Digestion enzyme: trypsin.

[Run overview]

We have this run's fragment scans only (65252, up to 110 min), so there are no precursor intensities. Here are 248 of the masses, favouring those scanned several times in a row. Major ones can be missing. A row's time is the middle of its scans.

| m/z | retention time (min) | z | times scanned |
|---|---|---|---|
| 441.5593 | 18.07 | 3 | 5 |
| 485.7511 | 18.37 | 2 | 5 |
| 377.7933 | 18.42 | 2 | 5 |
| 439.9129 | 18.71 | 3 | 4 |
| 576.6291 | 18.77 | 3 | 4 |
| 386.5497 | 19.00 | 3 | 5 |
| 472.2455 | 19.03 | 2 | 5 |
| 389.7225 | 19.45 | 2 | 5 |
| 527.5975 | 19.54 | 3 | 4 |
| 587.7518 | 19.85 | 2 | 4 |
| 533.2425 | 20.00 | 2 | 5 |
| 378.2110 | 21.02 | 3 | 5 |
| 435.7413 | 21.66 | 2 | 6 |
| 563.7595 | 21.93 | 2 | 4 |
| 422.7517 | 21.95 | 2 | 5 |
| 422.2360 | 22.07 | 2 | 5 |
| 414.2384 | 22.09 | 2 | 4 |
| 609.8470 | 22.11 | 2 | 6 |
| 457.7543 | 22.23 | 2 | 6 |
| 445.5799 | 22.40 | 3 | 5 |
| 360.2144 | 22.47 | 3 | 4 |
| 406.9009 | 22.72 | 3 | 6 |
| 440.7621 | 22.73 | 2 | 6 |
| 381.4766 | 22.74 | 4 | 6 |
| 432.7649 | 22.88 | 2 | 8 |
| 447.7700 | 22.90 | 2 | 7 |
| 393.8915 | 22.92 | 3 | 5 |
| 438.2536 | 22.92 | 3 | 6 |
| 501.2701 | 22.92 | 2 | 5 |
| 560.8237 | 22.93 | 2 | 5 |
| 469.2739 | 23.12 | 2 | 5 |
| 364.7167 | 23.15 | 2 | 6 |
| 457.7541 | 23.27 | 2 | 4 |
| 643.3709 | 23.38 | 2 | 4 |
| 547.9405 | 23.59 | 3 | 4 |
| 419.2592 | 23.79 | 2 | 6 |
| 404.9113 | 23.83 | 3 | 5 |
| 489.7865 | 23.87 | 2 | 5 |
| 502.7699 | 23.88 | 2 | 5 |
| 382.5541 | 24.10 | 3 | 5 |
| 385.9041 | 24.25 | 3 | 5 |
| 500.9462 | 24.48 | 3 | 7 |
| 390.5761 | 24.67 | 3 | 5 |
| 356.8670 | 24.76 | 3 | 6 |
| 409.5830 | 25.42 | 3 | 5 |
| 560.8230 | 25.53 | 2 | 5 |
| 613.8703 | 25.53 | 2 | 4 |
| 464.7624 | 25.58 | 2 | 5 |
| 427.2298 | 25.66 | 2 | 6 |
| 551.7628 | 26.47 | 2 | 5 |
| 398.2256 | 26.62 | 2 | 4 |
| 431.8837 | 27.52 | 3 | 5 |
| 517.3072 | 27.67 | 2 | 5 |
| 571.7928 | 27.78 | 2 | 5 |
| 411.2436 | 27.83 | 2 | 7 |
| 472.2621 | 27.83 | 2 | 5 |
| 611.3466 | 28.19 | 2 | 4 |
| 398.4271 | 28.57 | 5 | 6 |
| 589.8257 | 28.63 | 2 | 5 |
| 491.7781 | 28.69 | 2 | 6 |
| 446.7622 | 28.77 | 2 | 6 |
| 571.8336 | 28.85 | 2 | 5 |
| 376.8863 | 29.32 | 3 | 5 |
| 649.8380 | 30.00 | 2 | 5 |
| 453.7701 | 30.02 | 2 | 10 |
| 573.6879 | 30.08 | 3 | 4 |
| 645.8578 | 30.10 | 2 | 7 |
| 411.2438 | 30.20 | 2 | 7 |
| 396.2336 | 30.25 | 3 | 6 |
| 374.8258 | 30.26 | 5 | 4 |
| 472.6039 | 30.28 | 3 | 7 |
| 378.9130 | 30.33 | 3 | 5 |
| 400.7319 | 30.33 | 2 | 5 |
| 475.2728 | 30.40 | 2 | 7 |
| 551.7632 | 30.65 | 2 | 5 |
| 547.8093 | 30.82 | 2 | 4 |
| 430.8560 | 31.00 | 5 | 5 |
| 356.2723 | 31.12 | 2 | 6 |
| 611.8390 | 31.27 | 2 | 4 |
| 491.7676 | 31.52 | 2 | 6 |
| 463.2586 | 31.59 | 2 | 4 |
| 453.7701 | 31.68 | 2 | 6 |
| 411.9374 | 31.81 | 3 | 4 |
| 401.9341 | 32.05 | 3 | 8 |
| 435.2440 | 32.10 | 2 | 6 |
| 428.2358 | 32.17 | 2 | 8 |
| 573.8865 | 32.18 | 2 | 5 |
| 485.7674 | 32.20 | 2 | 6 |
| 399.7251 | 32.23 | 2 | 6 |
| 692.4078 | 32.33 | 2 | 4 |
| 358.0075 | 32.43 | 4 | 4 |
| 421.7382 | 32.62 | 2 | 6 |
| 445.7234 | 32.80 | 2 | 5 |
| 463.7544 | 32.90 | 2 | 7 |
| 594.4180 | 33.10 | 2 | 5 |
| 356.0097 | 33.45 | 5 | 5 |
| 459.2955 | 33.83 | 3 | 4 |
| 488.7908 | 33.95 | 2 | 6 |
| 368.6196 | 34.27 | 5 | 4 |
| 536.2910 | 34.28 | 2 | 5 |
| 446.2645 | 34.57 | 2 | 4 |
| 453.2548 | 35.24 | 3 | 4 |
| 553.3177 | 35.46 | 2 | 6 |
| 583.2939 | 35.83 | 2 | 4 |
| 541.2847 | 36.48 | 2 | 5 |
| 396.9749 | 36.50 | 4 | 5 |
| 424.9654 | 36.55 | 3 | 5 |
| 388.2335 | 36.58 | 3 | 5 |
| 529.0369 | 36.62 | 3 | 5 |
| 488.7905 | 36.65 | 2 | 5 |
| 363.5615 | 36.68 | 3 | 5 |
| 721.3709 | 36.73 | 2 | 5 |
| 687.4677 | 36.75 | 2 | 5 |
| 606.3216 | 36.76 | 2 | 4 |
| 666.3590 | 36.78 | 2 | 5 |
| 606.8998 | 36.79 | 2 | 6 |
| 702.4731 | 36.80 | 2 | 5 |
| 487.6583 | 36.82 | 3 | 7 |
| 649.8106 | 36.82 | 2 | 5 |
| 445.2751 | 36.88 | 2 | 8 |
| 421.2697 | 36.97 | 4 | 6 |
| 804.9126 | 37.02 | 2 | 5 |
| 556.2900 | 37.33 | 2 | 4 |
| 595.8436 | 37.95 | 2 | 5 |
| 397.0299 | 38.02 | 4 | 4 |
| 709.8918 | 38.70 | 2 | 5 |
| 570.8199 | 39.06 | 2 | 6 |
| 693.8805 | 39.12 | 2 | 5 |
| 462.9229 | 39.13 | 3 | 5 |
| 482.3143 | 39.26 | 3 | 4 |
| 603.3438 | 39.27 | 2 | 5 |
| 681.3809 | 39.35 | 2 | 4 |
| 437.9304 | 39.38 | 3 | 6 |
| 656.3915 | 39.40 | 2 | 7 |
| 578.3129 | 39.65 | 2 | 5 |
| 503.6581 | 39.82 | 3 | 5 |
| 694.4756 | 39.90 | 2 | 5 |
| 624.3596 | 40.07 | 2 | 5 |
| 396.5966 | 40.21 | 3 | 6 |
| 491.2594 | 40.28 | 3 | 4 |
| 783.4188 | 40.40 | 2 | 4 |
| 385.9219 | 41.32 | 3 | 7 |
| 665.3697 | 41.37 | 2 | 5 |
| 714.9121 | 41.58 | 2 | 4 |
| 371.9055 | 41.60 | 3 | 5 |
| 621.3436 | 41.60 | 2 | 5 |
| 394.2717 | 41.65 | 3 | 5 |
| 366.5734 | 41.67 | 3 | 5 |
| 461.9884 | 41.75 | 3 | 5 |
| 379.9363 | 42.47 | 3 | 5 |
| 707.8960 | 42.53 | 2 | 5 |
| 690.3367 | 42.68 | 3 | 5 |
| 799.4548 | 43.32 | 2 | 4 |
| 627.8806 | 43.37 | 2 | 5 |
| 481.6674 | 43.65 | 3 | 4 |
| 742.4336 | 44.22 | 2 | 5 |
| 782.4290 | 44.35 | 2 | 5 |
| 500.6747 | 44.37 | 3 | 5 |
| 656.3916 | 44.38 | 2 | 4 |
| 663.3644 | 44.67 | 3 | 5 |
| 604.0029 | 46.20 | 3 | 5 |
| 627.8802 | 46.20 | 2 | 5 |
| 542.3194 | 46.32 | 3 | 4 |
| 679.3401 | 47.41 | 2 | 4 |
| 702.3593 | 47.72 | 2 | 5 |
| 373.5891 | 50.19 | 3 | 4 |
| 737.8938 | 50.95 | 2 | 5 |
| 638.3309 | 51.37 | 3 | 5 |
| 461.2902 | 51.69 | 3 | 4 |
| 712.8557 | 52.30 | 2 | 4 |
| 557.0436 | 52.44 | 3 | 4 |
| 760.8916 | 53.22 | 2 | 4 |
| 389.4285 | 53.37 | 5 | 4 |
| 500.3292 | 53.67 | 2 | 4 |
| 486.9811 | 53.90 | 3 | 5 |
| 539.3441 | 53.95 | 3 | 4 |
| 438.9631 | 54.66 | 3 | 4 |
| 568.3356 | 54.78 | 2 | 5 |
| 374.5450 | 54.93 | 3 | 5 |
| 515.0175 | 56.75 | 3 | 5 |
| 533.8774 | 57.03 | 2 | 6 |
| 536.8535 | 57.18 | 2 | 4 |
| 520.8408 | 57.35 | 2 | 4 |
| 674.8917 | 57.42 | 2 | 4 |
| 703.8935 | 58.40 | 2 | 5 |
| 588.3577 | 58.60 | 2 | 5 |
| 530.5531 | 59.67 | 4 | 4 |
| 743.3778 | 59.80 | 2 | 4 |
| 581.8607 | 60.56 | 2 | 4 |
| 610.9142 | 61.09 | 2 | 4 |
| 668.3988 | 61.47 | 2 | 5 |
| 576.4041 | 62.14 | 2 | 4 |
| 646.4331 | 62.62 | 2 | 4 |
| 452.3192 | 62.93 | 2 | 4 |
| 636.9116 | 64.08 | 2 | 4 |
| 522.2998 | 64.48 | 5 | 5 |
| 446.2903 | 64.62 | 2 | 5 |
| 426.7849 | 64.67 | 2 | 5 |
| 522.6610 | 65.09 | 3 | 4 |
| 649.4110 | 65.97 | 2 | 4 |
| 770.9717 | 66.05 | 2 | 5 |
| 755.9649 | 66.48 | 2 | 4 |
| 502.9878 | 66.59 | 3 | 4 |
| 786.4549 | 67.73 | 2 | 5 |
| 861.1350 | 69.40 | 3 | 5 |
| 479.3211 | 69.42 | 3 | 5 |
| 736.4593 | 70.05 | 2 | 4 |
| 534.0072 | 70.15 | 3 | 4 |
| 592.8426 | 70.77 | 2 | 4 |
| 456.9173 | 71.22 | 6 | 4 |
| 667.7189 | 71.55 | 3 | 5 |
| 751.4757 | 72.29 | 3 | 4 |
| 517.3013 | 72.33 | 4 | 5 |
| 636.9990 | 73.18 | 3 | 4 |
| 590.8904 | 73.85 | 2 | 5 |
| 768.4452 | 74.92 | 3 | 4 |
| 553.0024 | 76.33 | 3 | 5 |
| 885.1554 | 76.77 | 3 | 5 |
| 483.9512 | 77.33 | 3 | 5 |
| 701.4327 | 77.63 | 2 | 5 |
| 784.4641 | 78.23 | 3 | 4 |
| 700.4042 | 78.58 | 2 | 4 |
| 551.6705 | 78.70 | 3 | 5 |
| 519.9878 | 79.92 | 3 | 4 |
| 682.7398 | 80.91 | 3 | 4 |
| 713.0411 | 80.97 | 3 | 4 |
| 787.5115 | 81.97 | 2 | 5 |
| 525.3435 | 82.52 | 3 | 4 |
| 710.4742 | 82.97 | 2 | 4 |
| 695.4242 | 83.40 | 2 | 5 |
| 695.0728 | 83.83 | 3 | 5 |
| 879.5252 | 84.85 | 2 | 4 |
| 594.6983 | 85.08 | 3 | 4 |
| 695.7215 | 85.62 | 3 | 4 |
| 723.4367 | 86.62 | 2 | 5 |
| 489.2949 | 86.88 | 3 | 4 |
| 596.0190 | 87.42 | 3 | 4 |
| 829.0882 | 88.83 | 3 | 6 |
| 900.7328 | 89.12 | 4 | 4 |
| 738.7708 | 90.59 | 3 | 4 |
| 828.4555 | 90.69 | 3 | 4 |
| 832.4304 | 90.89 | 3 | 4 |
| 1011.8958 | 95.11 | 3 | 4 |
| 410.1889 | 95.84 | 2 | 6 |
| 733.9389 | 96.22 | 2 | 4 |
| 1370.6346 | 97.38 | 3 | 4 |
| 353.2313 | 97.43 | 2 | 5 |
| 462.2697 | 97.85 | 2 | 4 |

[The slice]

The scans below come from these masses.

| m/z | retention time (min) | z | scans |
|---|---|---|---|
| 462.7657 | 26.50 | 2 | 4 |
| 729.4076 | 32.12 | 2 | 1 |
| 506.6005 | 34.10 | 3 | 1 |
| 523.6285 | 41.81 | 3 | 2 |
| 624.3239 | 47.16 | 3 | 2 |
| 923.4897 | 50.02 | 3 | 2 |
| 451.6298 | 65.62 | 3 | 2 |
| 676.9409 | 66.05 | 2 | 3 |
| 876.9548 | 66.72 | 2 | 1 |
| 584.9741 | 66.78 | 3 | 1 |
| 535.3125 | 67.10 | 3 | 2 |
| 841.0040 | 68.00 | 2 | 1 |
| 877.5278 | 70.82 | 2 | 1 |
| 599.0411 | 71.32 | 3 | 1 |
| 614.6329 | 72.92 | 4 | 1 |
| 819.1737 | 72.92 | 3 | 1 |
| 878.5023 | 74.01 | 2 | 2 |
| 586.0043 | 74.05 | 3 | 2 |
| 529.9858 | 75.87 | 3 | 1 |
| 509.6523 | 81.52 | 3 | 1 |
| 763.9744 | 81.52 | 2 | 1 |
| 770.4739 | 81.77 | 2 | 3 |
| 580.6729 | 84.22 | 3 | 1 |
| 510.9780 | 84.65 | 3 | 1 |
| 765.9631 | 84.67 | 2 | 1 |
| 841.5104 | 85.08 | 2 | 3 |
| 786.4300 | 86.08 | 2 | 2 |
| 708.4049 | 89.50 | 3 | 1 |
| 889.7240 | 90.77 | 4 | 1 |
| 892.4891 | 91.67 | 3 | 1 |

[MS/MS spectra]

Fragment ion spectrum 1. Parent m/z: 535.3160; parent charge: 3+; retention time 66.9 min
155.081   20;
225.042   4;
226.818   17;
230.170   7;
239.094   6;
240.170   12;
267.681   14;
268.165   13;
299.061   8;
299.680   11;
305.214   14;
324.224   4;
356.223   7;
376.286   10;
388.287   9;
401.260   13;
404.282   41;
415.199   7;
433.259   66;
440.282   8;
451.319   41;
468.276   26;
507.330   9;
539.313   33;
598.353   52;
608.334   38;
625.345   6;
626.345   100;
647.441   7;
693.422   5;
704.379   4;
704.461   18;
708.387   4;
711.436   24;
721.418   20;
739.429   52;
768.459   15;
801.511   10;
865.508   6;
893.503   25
Best match: [TMTpro]-YASLPGIM[Oxidation]K[TMTpro], almost certain
Marked peaks: {"int(PG)": 155.081, "y2-CH4SO++": 267.681, "int(LPG)": 268.165, "y2++": 299.680, "cleaved tag": 305.214, "y3-CH4SO++": 324.224, "y3++": 356.223, "y5-CH4SO++": 401.260, "int(PGIM[Oxidation])": 415.199, "y5++": 433.259, "a1": 440.282, "y1": 451.319, "b1": 468.276, "b2": 539.313, "y2": 598.353, "b3-H2O": 608.334, "b3": 626.345, "y3-CH4SO": 647.441, "y3-H2O": 693.422, "y4-CH4SO": 704.461, "y3": 711.436, "b4-H2O": 721.418, "b4": 739.429, "y4": 768.459, "y5-CH4SO": 801.511, "y5": 865.508, "b6": 893.503}

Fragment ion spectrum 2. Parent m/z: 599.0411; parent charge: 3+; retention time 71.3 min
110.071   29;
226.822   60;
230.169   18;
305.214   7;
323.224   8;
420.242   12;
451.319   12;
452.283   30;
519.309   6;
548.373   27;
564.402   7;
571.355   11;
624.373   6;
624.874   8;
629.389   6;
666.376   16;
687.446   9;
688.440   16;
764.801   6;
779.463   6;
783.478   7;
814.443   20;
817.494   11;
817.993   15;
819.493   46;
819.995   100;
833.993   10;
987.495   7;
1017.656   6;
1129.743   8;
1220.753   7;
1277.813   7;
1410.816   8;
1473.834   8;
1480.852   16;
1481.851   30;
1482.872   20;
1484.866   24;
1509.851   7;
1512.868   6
Best match: [TMTpro]-DVFLAQIRPK[TMTpro], almost certain
Marked peaks: {"cleaved tag": 305.214, "b1": 420.242, "y1": 451.319, "b2": 519.309, "y2": 548.373, "b8++": 624.373, "b8++ iso1": 624.874, "b3": 666.376, "y3-NH3": 687.446, "y9++": 688.440, "b4": 779.463, "y7": 1129.743}

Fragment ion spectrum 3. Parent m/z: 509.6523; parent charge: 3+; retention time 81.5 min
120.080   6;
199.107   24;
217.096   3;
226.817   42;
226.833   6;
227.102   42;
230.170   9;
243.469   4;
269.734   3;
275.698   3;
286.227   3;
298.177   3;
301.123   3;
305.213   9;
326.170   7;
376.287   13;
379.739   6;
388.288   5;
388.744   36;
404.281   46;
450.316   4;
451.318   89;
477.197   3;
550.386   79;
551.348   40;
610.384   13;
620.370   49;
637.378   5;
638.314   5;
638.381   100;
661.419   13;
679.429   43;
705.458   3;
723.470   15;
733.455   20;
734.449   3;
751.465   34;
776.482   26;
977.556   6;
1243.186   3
Best match: [TMTpro]-VFSLPEVK[TMTpro], almost certain
Marked peaks: {"F immonium": 120.080, "int(PE-CO)": 199.107, "int(PE)": 227.102, "y2++": 275.698, "int(SLP)": 298.177, "cleaved tag": 305.213, "int(PEV)": 326.170, "a1": 376.287, "y4-H2O++": 379.739, "y4++": 388.744, "b1": 404.281, "y1": 451.318, "y2": 550.386, "b2": 551.348, "a3": 610.384, "b3-H2O": 620.370, "b3": 638.381, "y3-H2O": 661.419, "y3": 679.429, "a4": 723.470, "b4-H2O": 733.455, "b4": 751.465, "y4": 776.482, "b6": 977.556}

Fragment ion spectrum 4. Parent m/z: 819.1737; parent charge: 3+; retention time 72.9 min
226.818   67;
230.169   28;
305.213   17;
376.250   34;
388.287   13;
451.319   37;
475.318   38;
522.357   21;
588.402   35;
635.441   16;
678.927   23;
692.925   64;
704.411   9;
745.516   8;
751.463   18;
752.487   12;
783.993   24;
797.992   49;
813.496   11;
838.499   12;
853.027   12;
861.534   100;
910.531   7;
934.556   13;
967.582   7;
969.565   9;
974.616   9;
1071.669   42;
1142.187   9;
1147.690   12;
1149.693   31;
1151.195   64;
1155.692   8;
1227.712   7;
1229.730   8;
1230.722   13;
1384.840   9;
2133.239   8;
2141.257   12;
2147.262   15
Best match: [TMTpro]-AVIYSNK[TMTpro]PLPELAK[TMTpro], almost certain
Marked peaks: {"cleaved tag": 305.213, "b1": 376.250, "y1": 451.319, "b2": 475.318, "y2": 522.357, "b3": 588.402, "y3": 635.441, "b7++": 692.925, "b4": 751.463, "y8++": 752.487, "b9++": 797.992, "parent-NH3+++": 813.496, "b5": 838.499, "y10++": 853.027, "y5": 861.534, "y11++": 934.556, "b12++": 967.582, "y6": 974.616, "y7": 1071.669, "b7": 1384.840}

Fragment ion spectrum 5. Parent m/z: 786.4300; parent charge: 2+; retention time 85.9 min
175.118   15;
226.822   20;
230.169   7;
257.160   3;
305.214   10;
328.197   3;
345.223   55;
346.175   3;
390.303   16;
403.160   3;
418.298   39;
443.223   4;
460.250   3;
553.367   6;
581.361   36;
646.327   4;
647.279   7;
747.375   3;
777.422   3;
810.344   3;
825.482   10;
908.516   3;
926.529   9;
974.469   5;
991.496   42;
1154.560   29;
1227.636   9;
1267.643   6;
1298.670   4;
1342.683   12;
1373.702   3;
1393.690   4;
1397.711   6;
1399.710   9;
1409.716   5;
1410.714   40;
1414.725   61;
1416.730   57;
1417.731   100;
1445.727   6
Best match: [TMTpro]-LYPFTWDAVR, almost certain
Marked peaks: {"y1": 175.118, "y2-NH3": 257.160, "cleaved tag": 305.214, "y3-NH3": 328.197, "y3": 345.223, "int(PFT)": 346.175, "a1": 390.303, "int(TWD)": 403.160, "b1": 418.298, "y4-NH3": 443.223, "y4": 460.250, "a2": 553.367, "b2": 581.361, "y5": 646.327, "int(PFTWD)": 647.279, "y6": 747.375, "parent-H2O++": 777.422, "b4": 825.482, "b5-H2O": 908.516, "b5": 926.529, "y8-NH3": 974.469, "y8": 991.496, "y9": 1154.560, "b7": 1227.636, "b8": 1298.670}

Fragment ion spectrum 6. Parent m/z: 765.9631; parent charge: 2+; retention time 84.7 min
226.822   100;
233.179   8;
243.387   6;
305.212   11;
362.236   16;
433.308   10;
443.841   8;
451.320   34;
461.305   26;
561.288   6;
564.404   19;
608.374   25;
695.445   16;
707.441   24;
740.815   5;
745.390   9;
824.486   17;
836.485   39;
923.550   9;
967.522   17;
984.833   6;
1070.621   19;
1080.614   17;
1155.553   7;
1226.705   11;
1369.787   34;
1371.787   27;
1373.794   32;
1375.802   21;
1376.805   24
Best match: [TMTpro]-GVFVEMLK[TMTpro], almost certain
Marked peaks: {"cleaved tag": 305.212, "b1": 362.236, "a2": 433.308, "y1": 451.320, "b2": 461.305, "y2": 564.404, "b3": 608.374, "y3": 695.445, "b4": 707.441, "y4": 824.486, "b5": 836.485, "y5": 923.550, "b6": 967.522, "y6": 1070.621, "b7": 1080.614}

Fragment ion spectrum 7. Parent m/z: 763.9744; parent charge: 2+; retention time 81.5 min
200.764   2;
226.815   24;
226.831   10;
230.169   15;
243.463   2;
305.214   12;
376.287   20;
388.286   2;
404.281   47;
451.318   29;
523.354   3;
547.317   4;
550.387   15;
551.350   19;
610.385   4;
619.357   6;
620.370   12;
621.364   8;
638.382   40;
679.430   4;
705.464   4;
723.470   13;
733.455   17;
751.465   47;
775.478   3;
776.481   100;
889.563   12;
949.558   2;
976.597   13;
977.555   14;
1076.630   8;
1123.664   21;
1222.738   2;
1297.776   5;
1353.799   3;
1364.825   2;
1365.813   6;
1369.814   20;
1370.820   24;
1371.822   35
The same neutral mass as scan 3, in a different charge state and at about the same time. Recurring here: scan 3's b2, b3, b4, b6, y1, y2, y3 and y4.
Best match: [TMTpro]-VFSLPEVK[TMTpro], almost certain
Marked peaks: {"cleaved tag": 305.214, "a1": 376.287, "b1": 404.281, "y1": 451.318, "a2": 523.354, "y2": 550.387, "b2": 551.350, "a3": 610.385, "b3-H2O": 620.370, "b3": 638.382, "y3": 679.430, "a4": 723.470, "b4-H2O": 733.455, "b4": 751.465, "y4": 776.481, "y5": 889.563, "a6": 949.558, "y6": 976.597, "b6": 977.555, "b7": 1076.630, "y7": 1123.664}

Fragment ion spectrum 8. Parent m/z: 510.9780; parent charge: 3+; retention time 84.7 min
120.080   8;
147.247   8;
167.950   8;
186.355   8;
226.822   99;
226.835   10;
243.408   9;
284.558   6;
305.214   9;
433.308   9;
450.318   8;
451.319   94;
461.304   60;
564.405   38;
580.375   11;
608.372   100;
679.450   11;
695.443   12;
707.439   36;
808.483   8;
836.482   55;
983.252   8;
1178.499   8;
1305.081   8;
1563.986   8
Same neutral mass as scan 6, at another charge and at about the same time. The peaks in common include that scan's b2, b3, b4, b5, y1, y2 and y3.
Best match: [TMTpro]-GVFVEMLK[TMTpro], almost certain
Marked peaks: {"F immonium": 120.080, "cleaved tag": 305.214, "a2": 433.308, "y1": 451.319, "b2": 461.304, "y2": 564.405, "a3": 580.375, "b3": 608.372, "a4": 679.450, "y3": 695.443, "b4": 707.439, "a5": 808.483, "b5": 836.482}

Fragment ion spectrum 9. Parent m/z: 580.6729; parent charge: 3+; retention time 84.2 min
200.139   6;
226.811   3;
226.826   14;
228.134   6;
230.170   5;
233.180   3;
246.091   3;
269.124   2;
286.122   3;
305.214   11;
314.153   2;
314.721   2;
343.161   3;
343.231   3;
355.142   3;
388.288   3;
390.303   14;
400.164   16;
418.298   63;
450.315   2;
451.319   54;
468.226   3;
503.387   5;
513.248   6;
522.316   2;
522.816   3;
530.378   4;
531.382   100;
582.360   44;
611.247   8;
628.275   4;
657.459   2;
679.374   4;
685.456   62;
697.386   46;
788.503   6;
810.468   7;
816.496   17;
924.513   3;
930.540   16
Best match: [TMTpro]-ILPGMNLDMK[TMTpro], almost certain
Marked peaks: {"int(NL-CO)": 200.139, "int(NL)": 228.134, "int(MN)": 246.091, "int(PGM)": 286.122, "cleaved tag": 305.214, "int(NLD)": 343.161, "a1": 390.303, "int(PGMN)": 400.164, "b1": 418.298, "y1": 451.319, "a2": 503.387, "int(PGMNL)": 513.248, "b2": 531.382, "y2": 582.360, "int(PGMNLD)": 628.275, "a4": 657.459, "y3-H2O": 679.374, "b4": 685.456, "y3": 697.386, "a5": 788.503, "y4": 810.468, "b5": 816.496, "y5": 924.513, "b6": 930.540}

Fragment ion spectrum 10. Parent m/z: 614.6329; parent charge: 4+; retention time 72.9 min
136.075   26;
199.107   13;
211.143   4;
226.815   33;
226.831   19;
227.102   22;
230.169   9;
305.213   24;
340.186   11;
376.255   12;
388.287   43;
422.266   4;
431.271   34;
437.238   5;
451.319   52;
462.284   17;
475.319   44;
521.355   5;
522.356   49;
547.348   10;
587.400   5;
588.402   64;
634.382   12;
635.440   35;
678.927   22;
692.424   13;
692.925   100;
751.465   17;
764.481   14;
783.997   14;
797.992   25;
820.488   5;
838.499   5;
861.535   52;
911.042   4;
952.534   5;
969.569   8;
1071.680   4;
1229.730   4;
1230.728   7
Same neutral mass as scan 4, at another charge and at about the same time. The peaks in common include that scan's b5, b7++, b9++, y1, y2, y3, y5 and y7.
Best match: [TMTpro]-AVIYSNK[TMTpro]PLPELAK[TMTpro], almost certain
Marked peaks: {"Y immonium": 136.075, "int(PE-CO)": 199.107, "int(PL)": 211.143, "int(PE)": 227.102, "cleaved tag": 305.213, "int(LPE)": 340.186, "b1": 376.255, "y5-H2O++": 422.266, "y5++": 431.271, "int(PLPE)": 437.238, "y1": 451.319, "b2": 475.319, "y2": 522.356, "int(NK[TMTpro])": 547.348, "b3": 588.402, "int(SNK[TMTpro])": 634.382, "y3": 635.440, "b7++": 692.925, "b4": 751.465, "y4": 764.481, "b9++": 797.992, "b5-H2O": 820.488, "b5": 838.499, "y5": 861.535, "b11++": 911.042, "b6": 952.534, "y7": 1071.680}

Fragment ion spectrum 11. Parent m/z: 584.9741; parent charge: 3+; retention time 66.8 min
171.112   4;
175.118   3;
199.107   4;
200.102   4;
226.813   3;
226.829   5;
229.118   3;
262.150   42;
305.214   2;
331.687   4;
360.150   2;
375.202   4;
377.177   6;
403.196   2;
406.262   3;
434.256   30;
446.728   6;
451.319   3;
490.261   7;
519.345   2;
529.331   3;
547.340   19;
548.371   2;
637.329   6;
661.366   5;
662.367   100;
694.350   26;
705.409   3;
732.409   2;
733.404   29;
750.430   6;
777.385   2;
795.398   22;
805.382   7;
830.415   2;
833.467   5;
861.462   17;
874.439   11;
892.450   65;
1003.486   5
Best match: [TMTpro]-ELDAQPTGFLDSR, almost certain
Marked peaks: {"int(PT-CO)": 171.112, "y1": 175.118, "int(PT)": 199.107, "int(AQ)": 200.102, "int(LD)": 229.118, "y2": 262.150, "cleaved tag": 305.214, "y3-NH3": 360.150, "y3": 377.177, "int(PTGF)": 403.196, "a1": 406.262, "b1": 434.256, "y8++": 446.728, "y4": 490.261, "a2": 519.345, "b2-H2O": 529.331, "b2": 547.340, "y5": 637.329, "b3": 662.367, "y6": 694.350, "a4": 705.409, "b4": 733.404, "y7-H2O": 777.385, "y7": 795.398, "a5": 833.467, "b5": 861.462, "y8-H2O": 874.439, "y8": 892.450, "y9-NH3": 1003.486}

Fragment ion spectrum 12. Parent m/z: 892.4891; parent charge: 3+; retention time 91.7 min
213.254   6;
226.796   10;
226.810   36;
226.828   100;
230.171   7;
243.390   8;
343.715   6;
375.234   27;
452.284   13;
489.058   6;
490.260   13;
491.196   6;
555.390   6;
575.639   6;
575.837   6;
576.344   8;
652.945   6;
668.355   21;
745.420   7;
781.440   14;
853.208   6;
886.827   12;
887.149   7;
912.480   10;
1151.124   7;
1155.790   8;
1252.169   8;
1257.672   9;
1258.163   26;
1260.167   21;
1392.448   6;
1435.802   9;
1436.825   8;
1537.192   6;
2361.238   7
Best match: [TMTpro]-FTDIMNTLGLDLK[TMTpro]DDSLR, highly likely
Marked peaks: {"y3": 375.234, "b1": 452.284, "y4": 490.260, "y7++": 575.837, "y7++ iso1": 576.344, "b3": 668.355, "b4": 781.440, "parent-NH3+++": 886.827, "b5": 912.480, "b15++": 1151.124, "y10": 1435.802}

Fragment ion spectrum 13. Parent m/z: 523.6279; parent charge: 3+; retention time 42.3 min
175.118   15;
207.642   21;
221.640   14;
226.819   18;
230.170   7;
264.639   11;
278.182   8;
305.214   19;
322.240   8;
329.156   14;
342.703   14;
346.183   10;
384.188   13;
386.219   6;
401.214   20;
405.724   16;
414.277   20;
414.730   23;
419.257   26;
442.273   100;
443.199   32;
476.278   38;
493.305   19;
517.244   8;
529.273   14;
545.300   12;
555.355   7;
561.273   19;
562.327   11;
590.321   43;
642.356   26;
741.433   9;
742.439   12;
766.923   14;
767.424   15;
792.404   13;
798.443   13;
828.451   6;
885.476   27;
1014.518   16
Best match: [TMTpro]-HIESGVIQPER, almost certain
Marked peaks: {"y1": 175.118, "b1++": 221.640, "b2++": 278.182, "cleaved tag": 305.214, "b3++": 342.703, "y3-NH3": 384.188, "b4++": 386.219, "y3": 401.214, "b5-H2O++": 405.724, "a1": 414.277, "b5++": 414.730, "b1": 442.273, "y4": 529.273, "b2": 555.355, "y5": 642.356, "y7": 798.443, "b5": 828.451, "y8": 885.476, "y9": 1014.518}

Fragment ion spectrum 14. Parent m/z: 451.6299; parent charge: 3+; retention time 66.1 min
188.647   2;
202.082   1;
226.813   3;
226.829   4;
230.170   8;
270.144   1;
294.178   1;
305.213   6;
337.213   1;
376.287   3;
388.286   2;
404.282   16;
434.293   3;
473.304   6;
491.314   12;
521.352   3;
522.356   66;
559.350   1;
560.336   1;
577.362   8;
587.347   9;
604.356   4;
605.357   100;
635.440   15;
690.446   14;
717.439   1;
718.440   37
Best match: [TMTpro]-VSNILAK[TMTpro], highly likely
Marked peaks: {"int(SN)": 202.082, "cleaved tag": 305.213, "a1": 376.287, "b1": 404.282, "y1-NH3": 434.293, "b2-H2O": 473.304, "b2": 491.314, "y2": 522.356, "a3": 577.362, "b3-H2O": 587.347, "b3": 605.357, "y3": 635.440, "a4": 690.446, "b4": 718.440}

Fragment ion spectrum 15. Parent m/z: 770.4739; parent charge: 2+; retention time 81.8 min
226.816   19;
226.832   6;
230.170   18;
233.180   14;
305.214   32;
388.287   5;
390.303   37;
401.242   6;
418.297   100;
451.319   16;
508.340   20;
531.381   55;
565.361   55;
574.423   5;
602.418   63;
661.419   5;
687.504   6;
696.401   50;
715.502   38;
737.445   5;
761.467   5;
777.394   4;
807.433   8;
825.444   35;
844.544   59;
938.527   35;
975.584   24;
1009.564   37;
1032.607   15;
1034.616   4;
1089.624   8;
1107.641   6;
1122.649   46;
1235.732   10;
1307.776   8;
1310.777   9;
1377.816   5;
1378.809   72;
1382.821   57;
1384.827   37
Best match: [TMTpro]-ILALEMGGK[TMTpro], almost certain
Marked peaks: {"cleaved tag": 305.214, "a1": 390.303, "b1": 418.297, "y1": 451.319, "y2": 508.340, "b2": 531.381, "y3": 565.361, "a3": 574.423, "b3": 602.418, "a4": 687.504, "y4": 696.401, "b4": 715.502, "parent-H2O++": 761.467, "y5-H2O": 807.433, "y5": 825.444, "b5": 844.544, "y6": 938.527, "b6": 975.584, "y7": 1009.564, "b7": 1032.607, "b8": 1089.624, "y8": 1122.649}

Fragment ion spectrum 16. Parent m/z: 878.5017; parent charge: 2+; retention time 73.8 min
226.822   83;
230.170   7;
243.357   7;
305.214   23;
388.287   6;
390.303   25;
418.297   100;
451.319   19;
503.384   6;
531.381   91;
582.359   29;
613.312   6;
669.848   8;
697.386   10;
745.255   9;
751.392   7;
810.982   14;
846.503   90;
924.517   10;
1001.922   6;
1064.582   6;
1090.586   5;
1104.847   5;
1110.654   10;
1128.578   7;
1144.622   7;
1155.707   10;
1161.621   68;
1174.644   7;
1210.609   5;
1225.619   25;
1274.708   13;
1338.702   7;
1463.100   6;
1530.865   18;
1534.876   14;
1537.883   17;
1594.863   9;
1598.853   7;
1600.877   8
Against scan 9, this peptide measures about 15.99 Da heavier. Shared peaks include that scan's b1, b2, y1, y2, y3 and y5.
Best match: [TMTpro]-ILPGM[Oxidation]NLDMK[TMTpro], almost certain
Marked peaks: {"cleaved tag": 305.214, "a1": 390.303, "b1": 418.297, "y1": 451.319, "a2": 503.384, "b2": 531.381, "y2": 582.359, "y8++": 613.312, "y3": 697.386, "parent-CH4SO++": 846.503, "y5": 924.517, "y7": 1128.578, "y8-CH4SO": 1161.621, "b8": 1174.644, "y8": 1225.619, "y9-CH4SO": 1274.708, "y9": 1338.702}

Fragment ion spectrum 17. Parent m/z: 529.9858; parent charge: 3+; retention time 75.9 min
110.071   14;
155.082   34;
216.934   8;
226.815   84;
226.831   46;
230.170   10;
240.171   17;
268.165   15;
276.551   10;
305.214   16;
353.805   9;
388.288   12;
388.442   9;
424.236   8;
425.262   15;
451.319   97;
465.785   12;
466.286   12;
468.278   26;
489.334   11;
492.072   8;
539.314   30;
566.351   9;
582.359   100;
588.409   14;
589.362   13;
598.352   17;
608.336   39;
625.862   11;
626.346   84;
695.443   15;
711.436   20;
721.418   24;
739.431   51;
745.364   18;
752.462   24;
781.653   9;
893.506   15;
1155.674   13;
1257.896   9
Relative to scan 1, the neutral mass is about 15.99 Da lighter. Shared peaks include that scan's b1, b2, b3, b4, b6 and y1. Shifted by that mass, divided by the ion's charge: scan 1's y2 to 582.359, y3 to 695.443, y4 to 752.462, y5++ to 425.262.
Best match: [TMTpro]-YASLPGIMK[TMTpro], almost certain
Marked peaks: {"int(PG)": 155.082, "int(LPG)": 268.165, "cleaved tag": 305.214, "y5++": 425.262, "y1": 451.319, "b1": 468.278, "b2": 539.314, "y2": 582.359, "a3": 598.352, "b3-H2O": 608.336, "b3": 626.346, "y3": 695.443, "a4": 711.436, "b4-H2O": 721.418, "b4": 739.431, "y4": 752.462, "b6": 893.506}

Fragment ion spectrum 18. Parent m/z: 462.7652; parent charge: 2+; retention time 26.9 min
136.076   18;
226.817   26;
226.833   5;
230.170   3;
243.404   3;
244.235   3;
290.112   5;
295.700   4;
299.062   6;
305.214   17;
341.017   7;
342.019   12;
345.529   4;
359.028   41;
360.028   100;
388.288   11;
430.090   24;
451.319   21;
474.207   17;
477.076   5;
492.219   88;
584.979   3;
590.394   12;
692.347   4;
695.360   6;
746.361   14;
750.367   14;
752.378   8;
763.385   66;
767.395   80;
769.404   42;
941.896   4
Best match: none found

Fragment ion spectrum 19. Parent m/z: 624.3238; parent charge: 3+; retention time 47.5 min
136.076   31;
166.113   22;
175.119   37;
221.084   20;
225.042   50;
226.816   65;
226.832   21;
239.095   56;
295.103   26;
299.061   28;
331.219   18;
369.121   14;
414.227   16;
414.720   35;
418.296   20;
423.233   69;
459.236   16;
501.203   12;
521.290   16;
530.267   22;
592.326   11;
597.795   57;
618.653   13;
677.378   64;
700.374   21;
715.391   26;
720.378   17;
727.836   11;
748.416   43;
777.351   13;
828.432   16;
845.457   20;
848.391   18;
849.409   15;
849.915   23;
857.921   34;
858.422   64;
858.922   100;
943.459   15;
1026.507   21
Best match: [TMTpro]-IGSDAYN[Deamidated]QGLSERR, highly likely
Marked peaks: {"Y immonium": 136.076, "y2++": 166.113, "y1": 175.119, "y2": 331.219, "y7-H2O++": 414.227, "y7-NH3++": 414.720, "b1": 418.296, "y7++": 423.233, "y4-NH3": 530.267, "y10++": 597.795, "parent-NH3+++": 618.653, "b4": 677.378, "y6-NH3": 700.374, "b5": 748.416, "y7-NH3": 828.432, "y7": 845.457, "y8-NH3": 943.459, "b7": 1026.507}

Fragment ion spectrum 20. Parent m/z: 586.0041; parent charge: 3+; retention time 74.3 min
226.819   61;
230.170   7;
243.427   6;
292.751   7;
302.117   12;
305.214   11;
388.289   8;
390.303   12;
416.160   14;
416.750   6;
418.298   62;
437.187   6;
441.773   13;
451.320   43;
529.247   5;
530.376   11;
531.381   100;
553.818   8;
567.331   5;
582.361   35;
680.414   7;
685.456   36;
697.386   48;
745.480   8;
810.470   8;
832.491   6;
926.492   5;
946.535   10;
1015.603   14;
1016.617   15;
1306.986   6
Same neutral mass as scan 16, at another charge. The peaks in common include scan 16's b1, b2, y1, y2 and y3.
Best match: [TMTpro]-ILPGM[Oxidation]NLDMK[TMTpro], almost certain
Marked peaks: {"int(PGM[Oxidation])": 302.117, "cleaved tag": 305.214, "a1": 390.303, "int(PGM[Oxidation]N)": 416.160, "b1": 418.298, "y1": 451.320, "int(PGM[Oxidation]NL)": 529.247, "b2": 531.381, "y2": 582.361, "b4": 685.456, "y3": 697.386, "y4": 810.470, "b5": 832.491, "b6": 946.535}

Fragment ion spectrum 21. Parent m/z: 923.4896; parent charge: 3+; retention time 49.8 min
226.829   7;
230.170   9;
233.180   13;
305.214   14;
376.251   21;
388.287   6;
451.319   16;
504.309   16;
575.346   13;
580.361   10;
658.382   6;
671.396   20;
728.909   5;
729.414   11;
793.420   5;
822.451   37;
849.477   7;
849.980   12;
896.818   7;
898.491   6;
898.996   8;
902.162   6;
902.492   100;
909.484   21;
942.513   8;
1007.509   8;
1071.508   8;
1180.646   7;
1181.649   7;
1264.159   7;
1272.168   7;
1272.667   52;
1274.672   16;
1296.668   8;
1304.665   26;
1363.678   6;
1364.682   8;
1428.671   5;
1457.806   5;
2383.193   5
Best match: [TMTpro]-AQAM[Oxidation]AYDQIDK[TMTpro]SP[Oxidation]EEK[TMTpro], more likely than not
Marked peaks: {"cleaved tag": 305.214, "b1": 376.251, "y1": 451.319, "b2": 504.309, "b3": 575.346, "y2": 580.361, "b4-CH4SO": 658.382, "y6++": 671.396, "y7++": 728.909, "b5": 793.420, "y4": 822.451, "y9++": 849.477, "y9++ iso1": 849.980, "parent-CH4SO+++": 902.162, "y5": 909.484, "b7-CH4SO": 1007.509, "b7": 1071.508, "b10-CH4SO": 1363.678, "b10-CH4SO iso1": 1364.682}

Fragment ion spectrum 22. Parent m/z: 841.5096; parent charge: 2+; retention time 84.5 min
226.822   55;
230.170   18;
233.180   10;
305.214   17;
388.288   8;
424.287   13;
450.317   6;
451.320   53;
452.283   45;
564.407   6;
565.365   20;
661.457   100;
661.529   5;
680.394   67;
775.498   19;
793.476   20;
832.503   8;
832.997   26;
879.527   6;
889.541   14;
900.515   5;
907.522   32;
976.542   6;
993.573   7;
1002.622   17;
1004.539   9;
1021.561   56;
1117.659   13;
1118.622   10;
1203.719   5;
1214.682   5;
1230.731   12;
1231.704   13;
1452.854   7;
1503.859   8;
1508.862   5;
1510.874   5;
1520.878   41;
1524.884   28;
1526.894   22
Best match: [TMTpro]-FLDLNNPLK[TMTpro], almost certain
Marked peaks: {"cleaved tag": 305.214, "a1": 424.287, "y1": 451.320, "b1": 452.283, "y2": 564.407, "b2": 565.365, "y3": 661.457, "b3": 680.394, "y4": 775.498, "b4": 793.476, "parent-H2O++": 832.503, "parent-NH3++": 832.997, "a5": 879.527, "y5": 889.541, "b5": 907.522, "a6": 993.573, "y6": 1002.622, "b6-NH3": 1004.539, "b6": 1021.561, "y7": 1117.659, "b7": 1118.622, "b8-NH3": 1214.682, "y8": 1230.731, "b8": 1231.704}

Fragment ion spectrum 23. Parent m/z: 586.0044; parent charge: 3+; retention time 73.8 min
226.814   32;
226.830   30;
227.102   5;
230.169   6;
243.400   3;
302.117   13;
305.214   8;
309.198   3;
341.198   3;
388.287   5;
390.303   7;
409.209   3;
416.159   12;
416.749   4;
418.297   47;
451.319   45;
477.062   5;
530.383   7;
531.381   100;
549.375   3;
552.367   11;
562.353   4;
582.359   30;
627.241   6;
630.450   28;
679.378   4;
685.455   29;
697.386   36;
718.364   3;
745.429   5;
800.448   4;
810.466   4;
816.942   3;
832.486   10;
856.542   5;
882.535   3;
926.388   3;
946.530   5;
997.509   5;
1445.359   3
The same precursor as scan 20 and at about the same time. Recurring here: that scan's b2, b4, b5, b6, y1, y2, y3 and y4.
Best match: [TMTpro]-ILPGM[Oxidation]NLDMK[TMTpro], almost certain
Marked peaks: {"int(PGM[Oxidation])": 302.117, "cleaved tag": 305.214, "a1": 390.303, "y8+++": 409.209, "int(PGM[Oxidation]N)": 416.159, "b1": 418.297, "y1": 451.319, "b2": 531.381, "y2": 582.359, "y3-H2O": 679.378, "b4": 685.455, "y3": 697.386, "y4": 810.466, "b5": 832.486, "b6-CH4SO": 882.535, "b6": 946.530}

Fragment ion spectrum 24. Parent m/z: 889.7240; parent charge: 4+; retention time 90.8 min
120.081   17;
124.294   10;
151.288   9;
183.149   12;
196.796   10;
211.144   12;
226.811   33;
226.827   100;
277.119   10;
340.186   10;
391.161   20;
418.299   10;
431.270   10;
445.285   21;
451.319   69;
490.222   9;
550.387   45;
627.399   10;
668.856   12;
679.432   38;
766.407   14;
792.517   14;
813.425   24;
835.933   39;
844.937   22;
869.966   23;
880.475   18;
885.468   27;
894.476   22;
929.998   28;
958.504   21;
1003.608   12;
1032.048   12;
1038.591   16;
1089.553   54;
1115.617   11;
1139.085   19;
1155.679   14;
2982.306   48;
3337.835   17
Best match: [TMTpro]-IITGFMAPSHGNASVAGFDVFENPLEVK[TMTpro], almost certain
Marked peaks: {"F immonium": 120.081, "int(PL-CO)": 183.149, "int(PL)": 211.144, "int(FE)": 277.119, "int(PLE)": 340.186, "int(FEN)": 391.161, "b1": 418.299, "y5++": 445.285, "y1": 451.319, "y2": 550.387, "y3": 679.432, "y4": 792.517, "b14-H2O++": 835.933, "b14++": 844.937, "parent-NH3++++": 885.468, "b15++": 894.476, "b16++": 929.998, "b17++": 958.504, "y6": 1003.608, "b18++": 1032.048, "b7": 1038.591, "b19++": 1089.553, "y7-NH3": 1115.617, "b20++": 1139.085}

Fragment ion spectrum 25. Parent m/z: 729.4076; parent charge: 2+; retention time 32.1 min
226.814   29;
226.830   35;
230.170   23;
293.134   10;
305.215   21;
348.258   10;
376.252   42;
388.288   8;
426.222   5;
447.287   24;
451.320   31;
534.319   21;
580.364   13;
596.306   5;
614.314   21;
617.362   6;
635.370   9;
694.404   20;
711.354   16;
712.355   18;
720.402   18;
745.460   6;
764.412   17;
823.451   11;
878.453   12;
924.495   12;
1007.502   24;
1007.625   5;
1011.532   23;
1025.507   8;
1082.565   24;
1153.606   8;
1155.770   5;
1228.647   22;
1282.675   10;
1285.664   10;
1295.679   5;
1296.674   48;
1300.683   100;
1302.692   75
Best match: [TMTpro]-AASTENEK[TMTpro], almost certain
Marked peaks: {"cleaved tag": 305.215, "a1": 348.258, "b1": 376.252, "b2": 447.287, "y1": 451.320, "b3": 534.319, "y2": 580.364, "b4-H2O": 617.362, "b4": 635.370, "y3": 694.404, "parent-H2O++": 720.402, "b5": 764.412, "y4": 823.451, "b6": 878.453, "y5": 924.495, "b7": 1007.502, "y6": 1011.532, "y7": 1082.565}

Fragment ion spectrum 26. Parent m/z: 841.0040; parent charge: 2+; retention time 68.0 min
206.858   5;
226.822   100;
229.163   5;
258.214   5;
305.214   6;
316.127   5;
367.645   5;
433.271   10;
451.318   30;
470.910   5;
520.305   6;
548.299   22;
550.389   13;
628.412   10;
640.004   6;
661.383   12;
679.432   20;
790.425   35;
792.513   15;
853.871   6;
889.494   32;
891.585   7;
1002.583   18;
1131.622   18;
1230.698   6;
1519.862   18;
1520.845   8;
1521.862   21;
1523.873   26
Best match: [TMTpro]-QDIEVIEVK[TMTpro], almost certain
Marked peaks: {"cleaved tag": 305.214, "b1": 433.271, "y1": 451.318, "a2": 520.305, "b2": 548.299, "y2": 550.389, "b3": 661.383, "y3": 679.432, "b4": 790.425, "y4": 792.513, "b5": 889.494, "y5": 891.585, "b6": 1002.583, "b7": 1131.622, "b8": 1230.698}

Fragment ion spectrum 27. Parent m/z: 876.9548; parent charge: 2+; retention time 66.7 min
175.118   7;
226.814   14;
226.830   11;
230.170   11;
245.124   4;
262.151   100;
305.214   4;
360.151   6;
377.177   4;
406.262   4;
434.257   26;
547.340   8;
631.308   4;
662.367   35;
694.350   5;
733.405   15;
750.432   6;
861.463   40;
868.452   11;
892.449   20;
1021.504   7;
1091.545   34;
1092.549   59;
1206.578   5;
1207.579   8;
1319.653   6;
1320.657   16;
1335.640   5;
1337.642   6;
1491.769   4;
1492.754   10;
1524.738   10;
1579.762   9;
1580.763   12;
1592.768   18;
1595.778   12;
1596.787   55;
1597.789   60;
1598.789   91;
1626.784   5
The same neutral mass as scan 11, at another charge and at about the same time. Recurring here: that scan's b3, b4, b5, y1, y2, y3, y6 and y8.
Best match: [TMTpro]-ELDAQPTGFLDSR, almost certain
Marked peaks: {"y1": 175.118, "y2-NH3": 245.124, "y2": 262.151, "cleaved tag": 305.214, "y3-NH3": 360.151, "y3": 377.177, "a1": 406.262, "b1": 434.257, "b2": 547.340, "int(PTGFLD)": 631.308, "b3": 662.367, "y6": 694.350, "b4": 733.405, "b5": 861.463, "y8": 892.449, "y10": 1091.545, "y11": 1206.578, "y12": 1319.653, "b11": 1491.769}

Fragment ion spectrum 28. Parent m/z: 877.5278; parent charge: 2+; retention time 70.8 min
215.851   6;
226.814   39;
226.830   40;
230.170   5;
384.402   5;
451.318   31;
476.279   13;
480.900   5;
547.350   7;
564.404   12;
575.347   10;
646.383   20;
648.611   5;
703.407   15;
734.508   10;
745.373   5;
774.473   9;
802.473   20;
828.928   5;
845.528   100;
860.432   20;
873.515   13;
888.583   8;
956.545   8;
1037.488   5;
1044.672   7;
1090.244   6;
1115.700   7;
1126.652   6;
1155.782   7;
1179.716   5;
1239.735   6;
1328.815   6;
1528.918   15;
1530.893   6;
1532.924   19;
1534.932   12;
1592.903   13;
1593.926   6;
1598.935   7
Best match: [TMTpro]-GNVAGVAM[Oxidation]GLIK[TMTpro], almost certain
Marked peaks: {"y1": 451.318, "b2": 476.279, "a3": 547.350, "y2": 564.404, "b3": 575.347, "b4": 646.383, "b5": 703.407, "y4": 734.508, "a6": 774.473, "b6": 802.473, "parent-CH4SO++": 845.528, "b7": 873.515, "y6-CH4SO": 888.583, "b8-CH4SO": 956.545, "y8-CH4SO": 1044.672, "b10-CH4SO": 1126.652, "y9": 1179.716, "b11-CH4SO": 1239.735, "y11-CH4SO": 1328.815}

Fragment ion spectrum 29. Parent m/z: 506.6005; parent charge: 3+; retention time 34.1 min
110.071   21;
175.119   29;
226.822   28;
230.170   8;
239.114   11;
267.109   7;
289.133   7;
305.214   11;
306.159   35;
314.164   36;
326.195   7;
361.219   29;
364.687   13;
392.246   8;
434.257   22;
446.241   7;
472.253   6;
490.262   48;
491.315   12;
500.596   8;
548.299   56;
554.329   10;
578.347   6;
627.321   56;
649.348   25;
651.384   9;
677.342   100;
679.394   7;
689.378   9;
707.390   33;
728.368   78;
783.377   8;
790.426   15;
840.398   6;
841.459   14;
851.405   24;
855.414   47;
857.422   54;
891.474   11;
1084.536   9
Best match: [TMTpro]-ENEITHESVR, almost certain
Marked peaks: {"H immonium": 110.071, "y1": 175.119, "int(TH)": 239.114, "int(HE)": 267.109, "cleaved tag": 305.214, "y5++": 314.164, "y3": 361.219, "y6++": 364.687, "b1": 434.257, "y4-H2O": 472.253, "y4": 490.262, "parent-H2O+++": 500.596, "b2": 548.299, "y5": 627.321, "a3": 649.348, "b3": 677.342, "y6": 728.368, "b4": 790.426, "y7": 841.459, "b5": 891.474, "y9": 1084.536}

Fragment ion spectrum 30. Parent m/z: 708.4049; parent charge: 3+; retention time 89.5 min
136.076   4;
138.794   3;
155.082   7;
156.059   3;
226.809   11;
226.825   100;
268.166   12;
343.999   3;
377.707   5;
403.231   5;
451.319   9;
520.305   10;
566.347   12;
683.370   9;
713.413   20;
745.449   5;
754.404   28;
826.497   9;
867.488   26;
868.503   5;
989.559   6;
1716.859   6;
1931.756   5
Best match: [TMTpro]-SQYAIPGLYLFDK[TMTpro], almost certain
Marked peaks: {"Y immonium": 136.076, "int(PG)": 155.082, "int(IPG)": 268.166, "y1": 451.319, "b2": 520.305, "y2": 566.347, "b3": 683.370, "y3": 713.413, "b4": 754.404, "y4": 826.497, "b5": 867.488, "y5": 989.559}

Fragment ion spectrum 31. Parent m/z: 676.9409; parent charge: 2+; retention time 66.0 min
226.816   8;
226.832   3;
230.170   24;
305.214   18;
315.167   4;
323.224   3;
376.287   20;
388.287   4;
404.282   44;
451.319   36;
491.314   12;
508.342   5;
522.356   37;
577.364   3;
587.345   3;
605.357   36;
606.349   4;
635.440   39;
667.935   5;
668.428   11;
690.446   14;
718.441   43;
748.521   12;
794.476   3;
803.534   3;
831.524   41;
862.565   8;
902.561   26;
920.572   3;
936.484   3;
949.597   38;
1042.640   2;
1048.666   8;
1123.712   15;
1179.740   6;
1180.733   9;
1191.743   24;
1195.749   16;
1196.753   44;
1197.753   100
Same neutral mass as scan 14, in a different charge state and at about the same time. Recurring here: that scan's b1, b2, b3, b4, y2 and y3.
Best match: [TMTpro]-VSNILAK[TMTpro], almost certain
Marked peaks: {"cleaved tag": 305.214, "int(SNI)": 315.167, "a1": 376.287, "b1": 404.282, "y1": 451.319, "b2": 491.314, "y2": 522.356, "a3": 577.364, "b3-H2O": 587.345, "b3": 605.357, "y3": 635.440, "parent-H2O++": 667.935, "parent-NH3++": 668.428, "a4": 690.446, "b4": 718.441, "y4": 748.521, "a5": 803.534, "b5": 831.524, "y5": 862.565, "b6": 902.561, "y6": 949.597}

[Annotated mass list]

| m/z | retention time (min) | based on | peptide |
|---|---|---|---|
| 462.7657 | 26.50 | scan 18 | no label |
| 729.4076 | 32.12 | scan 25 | [TMTpro]-AASTENEK[TMTpro] |
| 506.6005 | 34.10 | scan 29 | [TMTpro]-ENEITHESVR |
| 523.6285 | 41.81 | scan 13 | [TMTpro]-HIESGVIQPER |
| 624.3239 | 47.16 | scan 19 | [TMTpro]-IGSDAYN[Deamidated]QGLSERR |
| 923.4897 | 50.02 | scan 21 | [TMTpro]-AQAM[Oxidation]AYDQIDK[TMTpro]SP[Oxidation]EEK[TMTpro] (uncertain) |
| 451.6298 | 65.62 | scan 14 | [TMTpro]-VSNILAK[TMTpro] |
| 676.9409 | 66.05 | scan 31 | [TMTpro]-VSNILAK[TMTpro] |
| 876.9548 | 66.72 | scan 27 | [TMTpro]-ELDAQPTGFLDSR |
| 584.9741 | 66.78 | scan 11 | [TMTpro]-ELDAQPTGFLDSR |
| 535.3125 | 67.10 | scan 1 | [TMTpro]-YASLPGIM[Oxidation]K[TMTpro] |
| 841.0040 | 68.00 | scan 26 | [TMTpro]-QDIEVIEVK[TMTpro] |
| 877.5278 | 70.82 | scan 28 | [TMTpro]-GNVAGVAM[Oxidation]GLIK[TMTpro] |
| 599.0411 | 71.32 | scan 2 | [TMTpro]-DVFLAQIRPK[TMTpro] |
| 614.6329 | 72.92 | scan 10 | [TMTpro]-AVIYSNK[TMTpro]PLPELAK[TMTpro] |
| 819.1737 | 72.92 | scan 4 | [TMTpro]-AVIYSNK[TMTpro]PLPELAK[TMTpro] |
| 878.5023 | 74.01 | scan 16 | [TMTpro]-ILPGM[Oxidation]NLDMK[TMTpro] |
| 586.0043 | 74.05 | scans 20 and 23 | [TMTpro]-ILPGM[Oxidation]NLDMK[TMTpro] |
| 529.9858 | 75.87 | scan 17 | [TMTpro]-YASLPGIMK[TMTpro] |
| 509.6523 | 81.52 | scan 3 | [TMTpro]-VFSLPEVK[TMTpro] |
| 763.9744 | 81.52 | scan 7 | [TMTpro]-VFSLPEVK[TMTpro] |
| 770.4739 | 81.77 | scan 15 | [TMTpro]-ILALEMGGK[TMTpro] |
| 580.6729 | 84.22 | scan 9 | [TMTpro]-ILPGMNLDMK[TMTpro] |
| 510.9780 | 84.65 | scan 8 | [TMTpro]-GVFVEMLK[TMTpro] |
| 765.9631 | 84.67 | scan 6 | [TMTpro]-GVFVEMLK[TMTpro] |
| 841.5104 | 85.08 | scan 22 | [TMTpro]-FLDLNNPLK[TMTpro] |
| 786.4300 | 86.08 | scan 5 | [TMTpro]-LYPFTWDAVR |
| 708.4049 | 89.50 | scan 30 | [TMTpro]-SQYAIPGLYLFDK[TMTpro] |
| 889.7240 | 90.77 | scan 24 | [TMTpro]-IITGFMAPSHGNASVAGFDVFENPLEVK[TMTpro] |
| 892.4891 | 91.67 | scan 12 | [TMTpro]-FTDIMNTLGLDLK[TMTpro]DDSLR |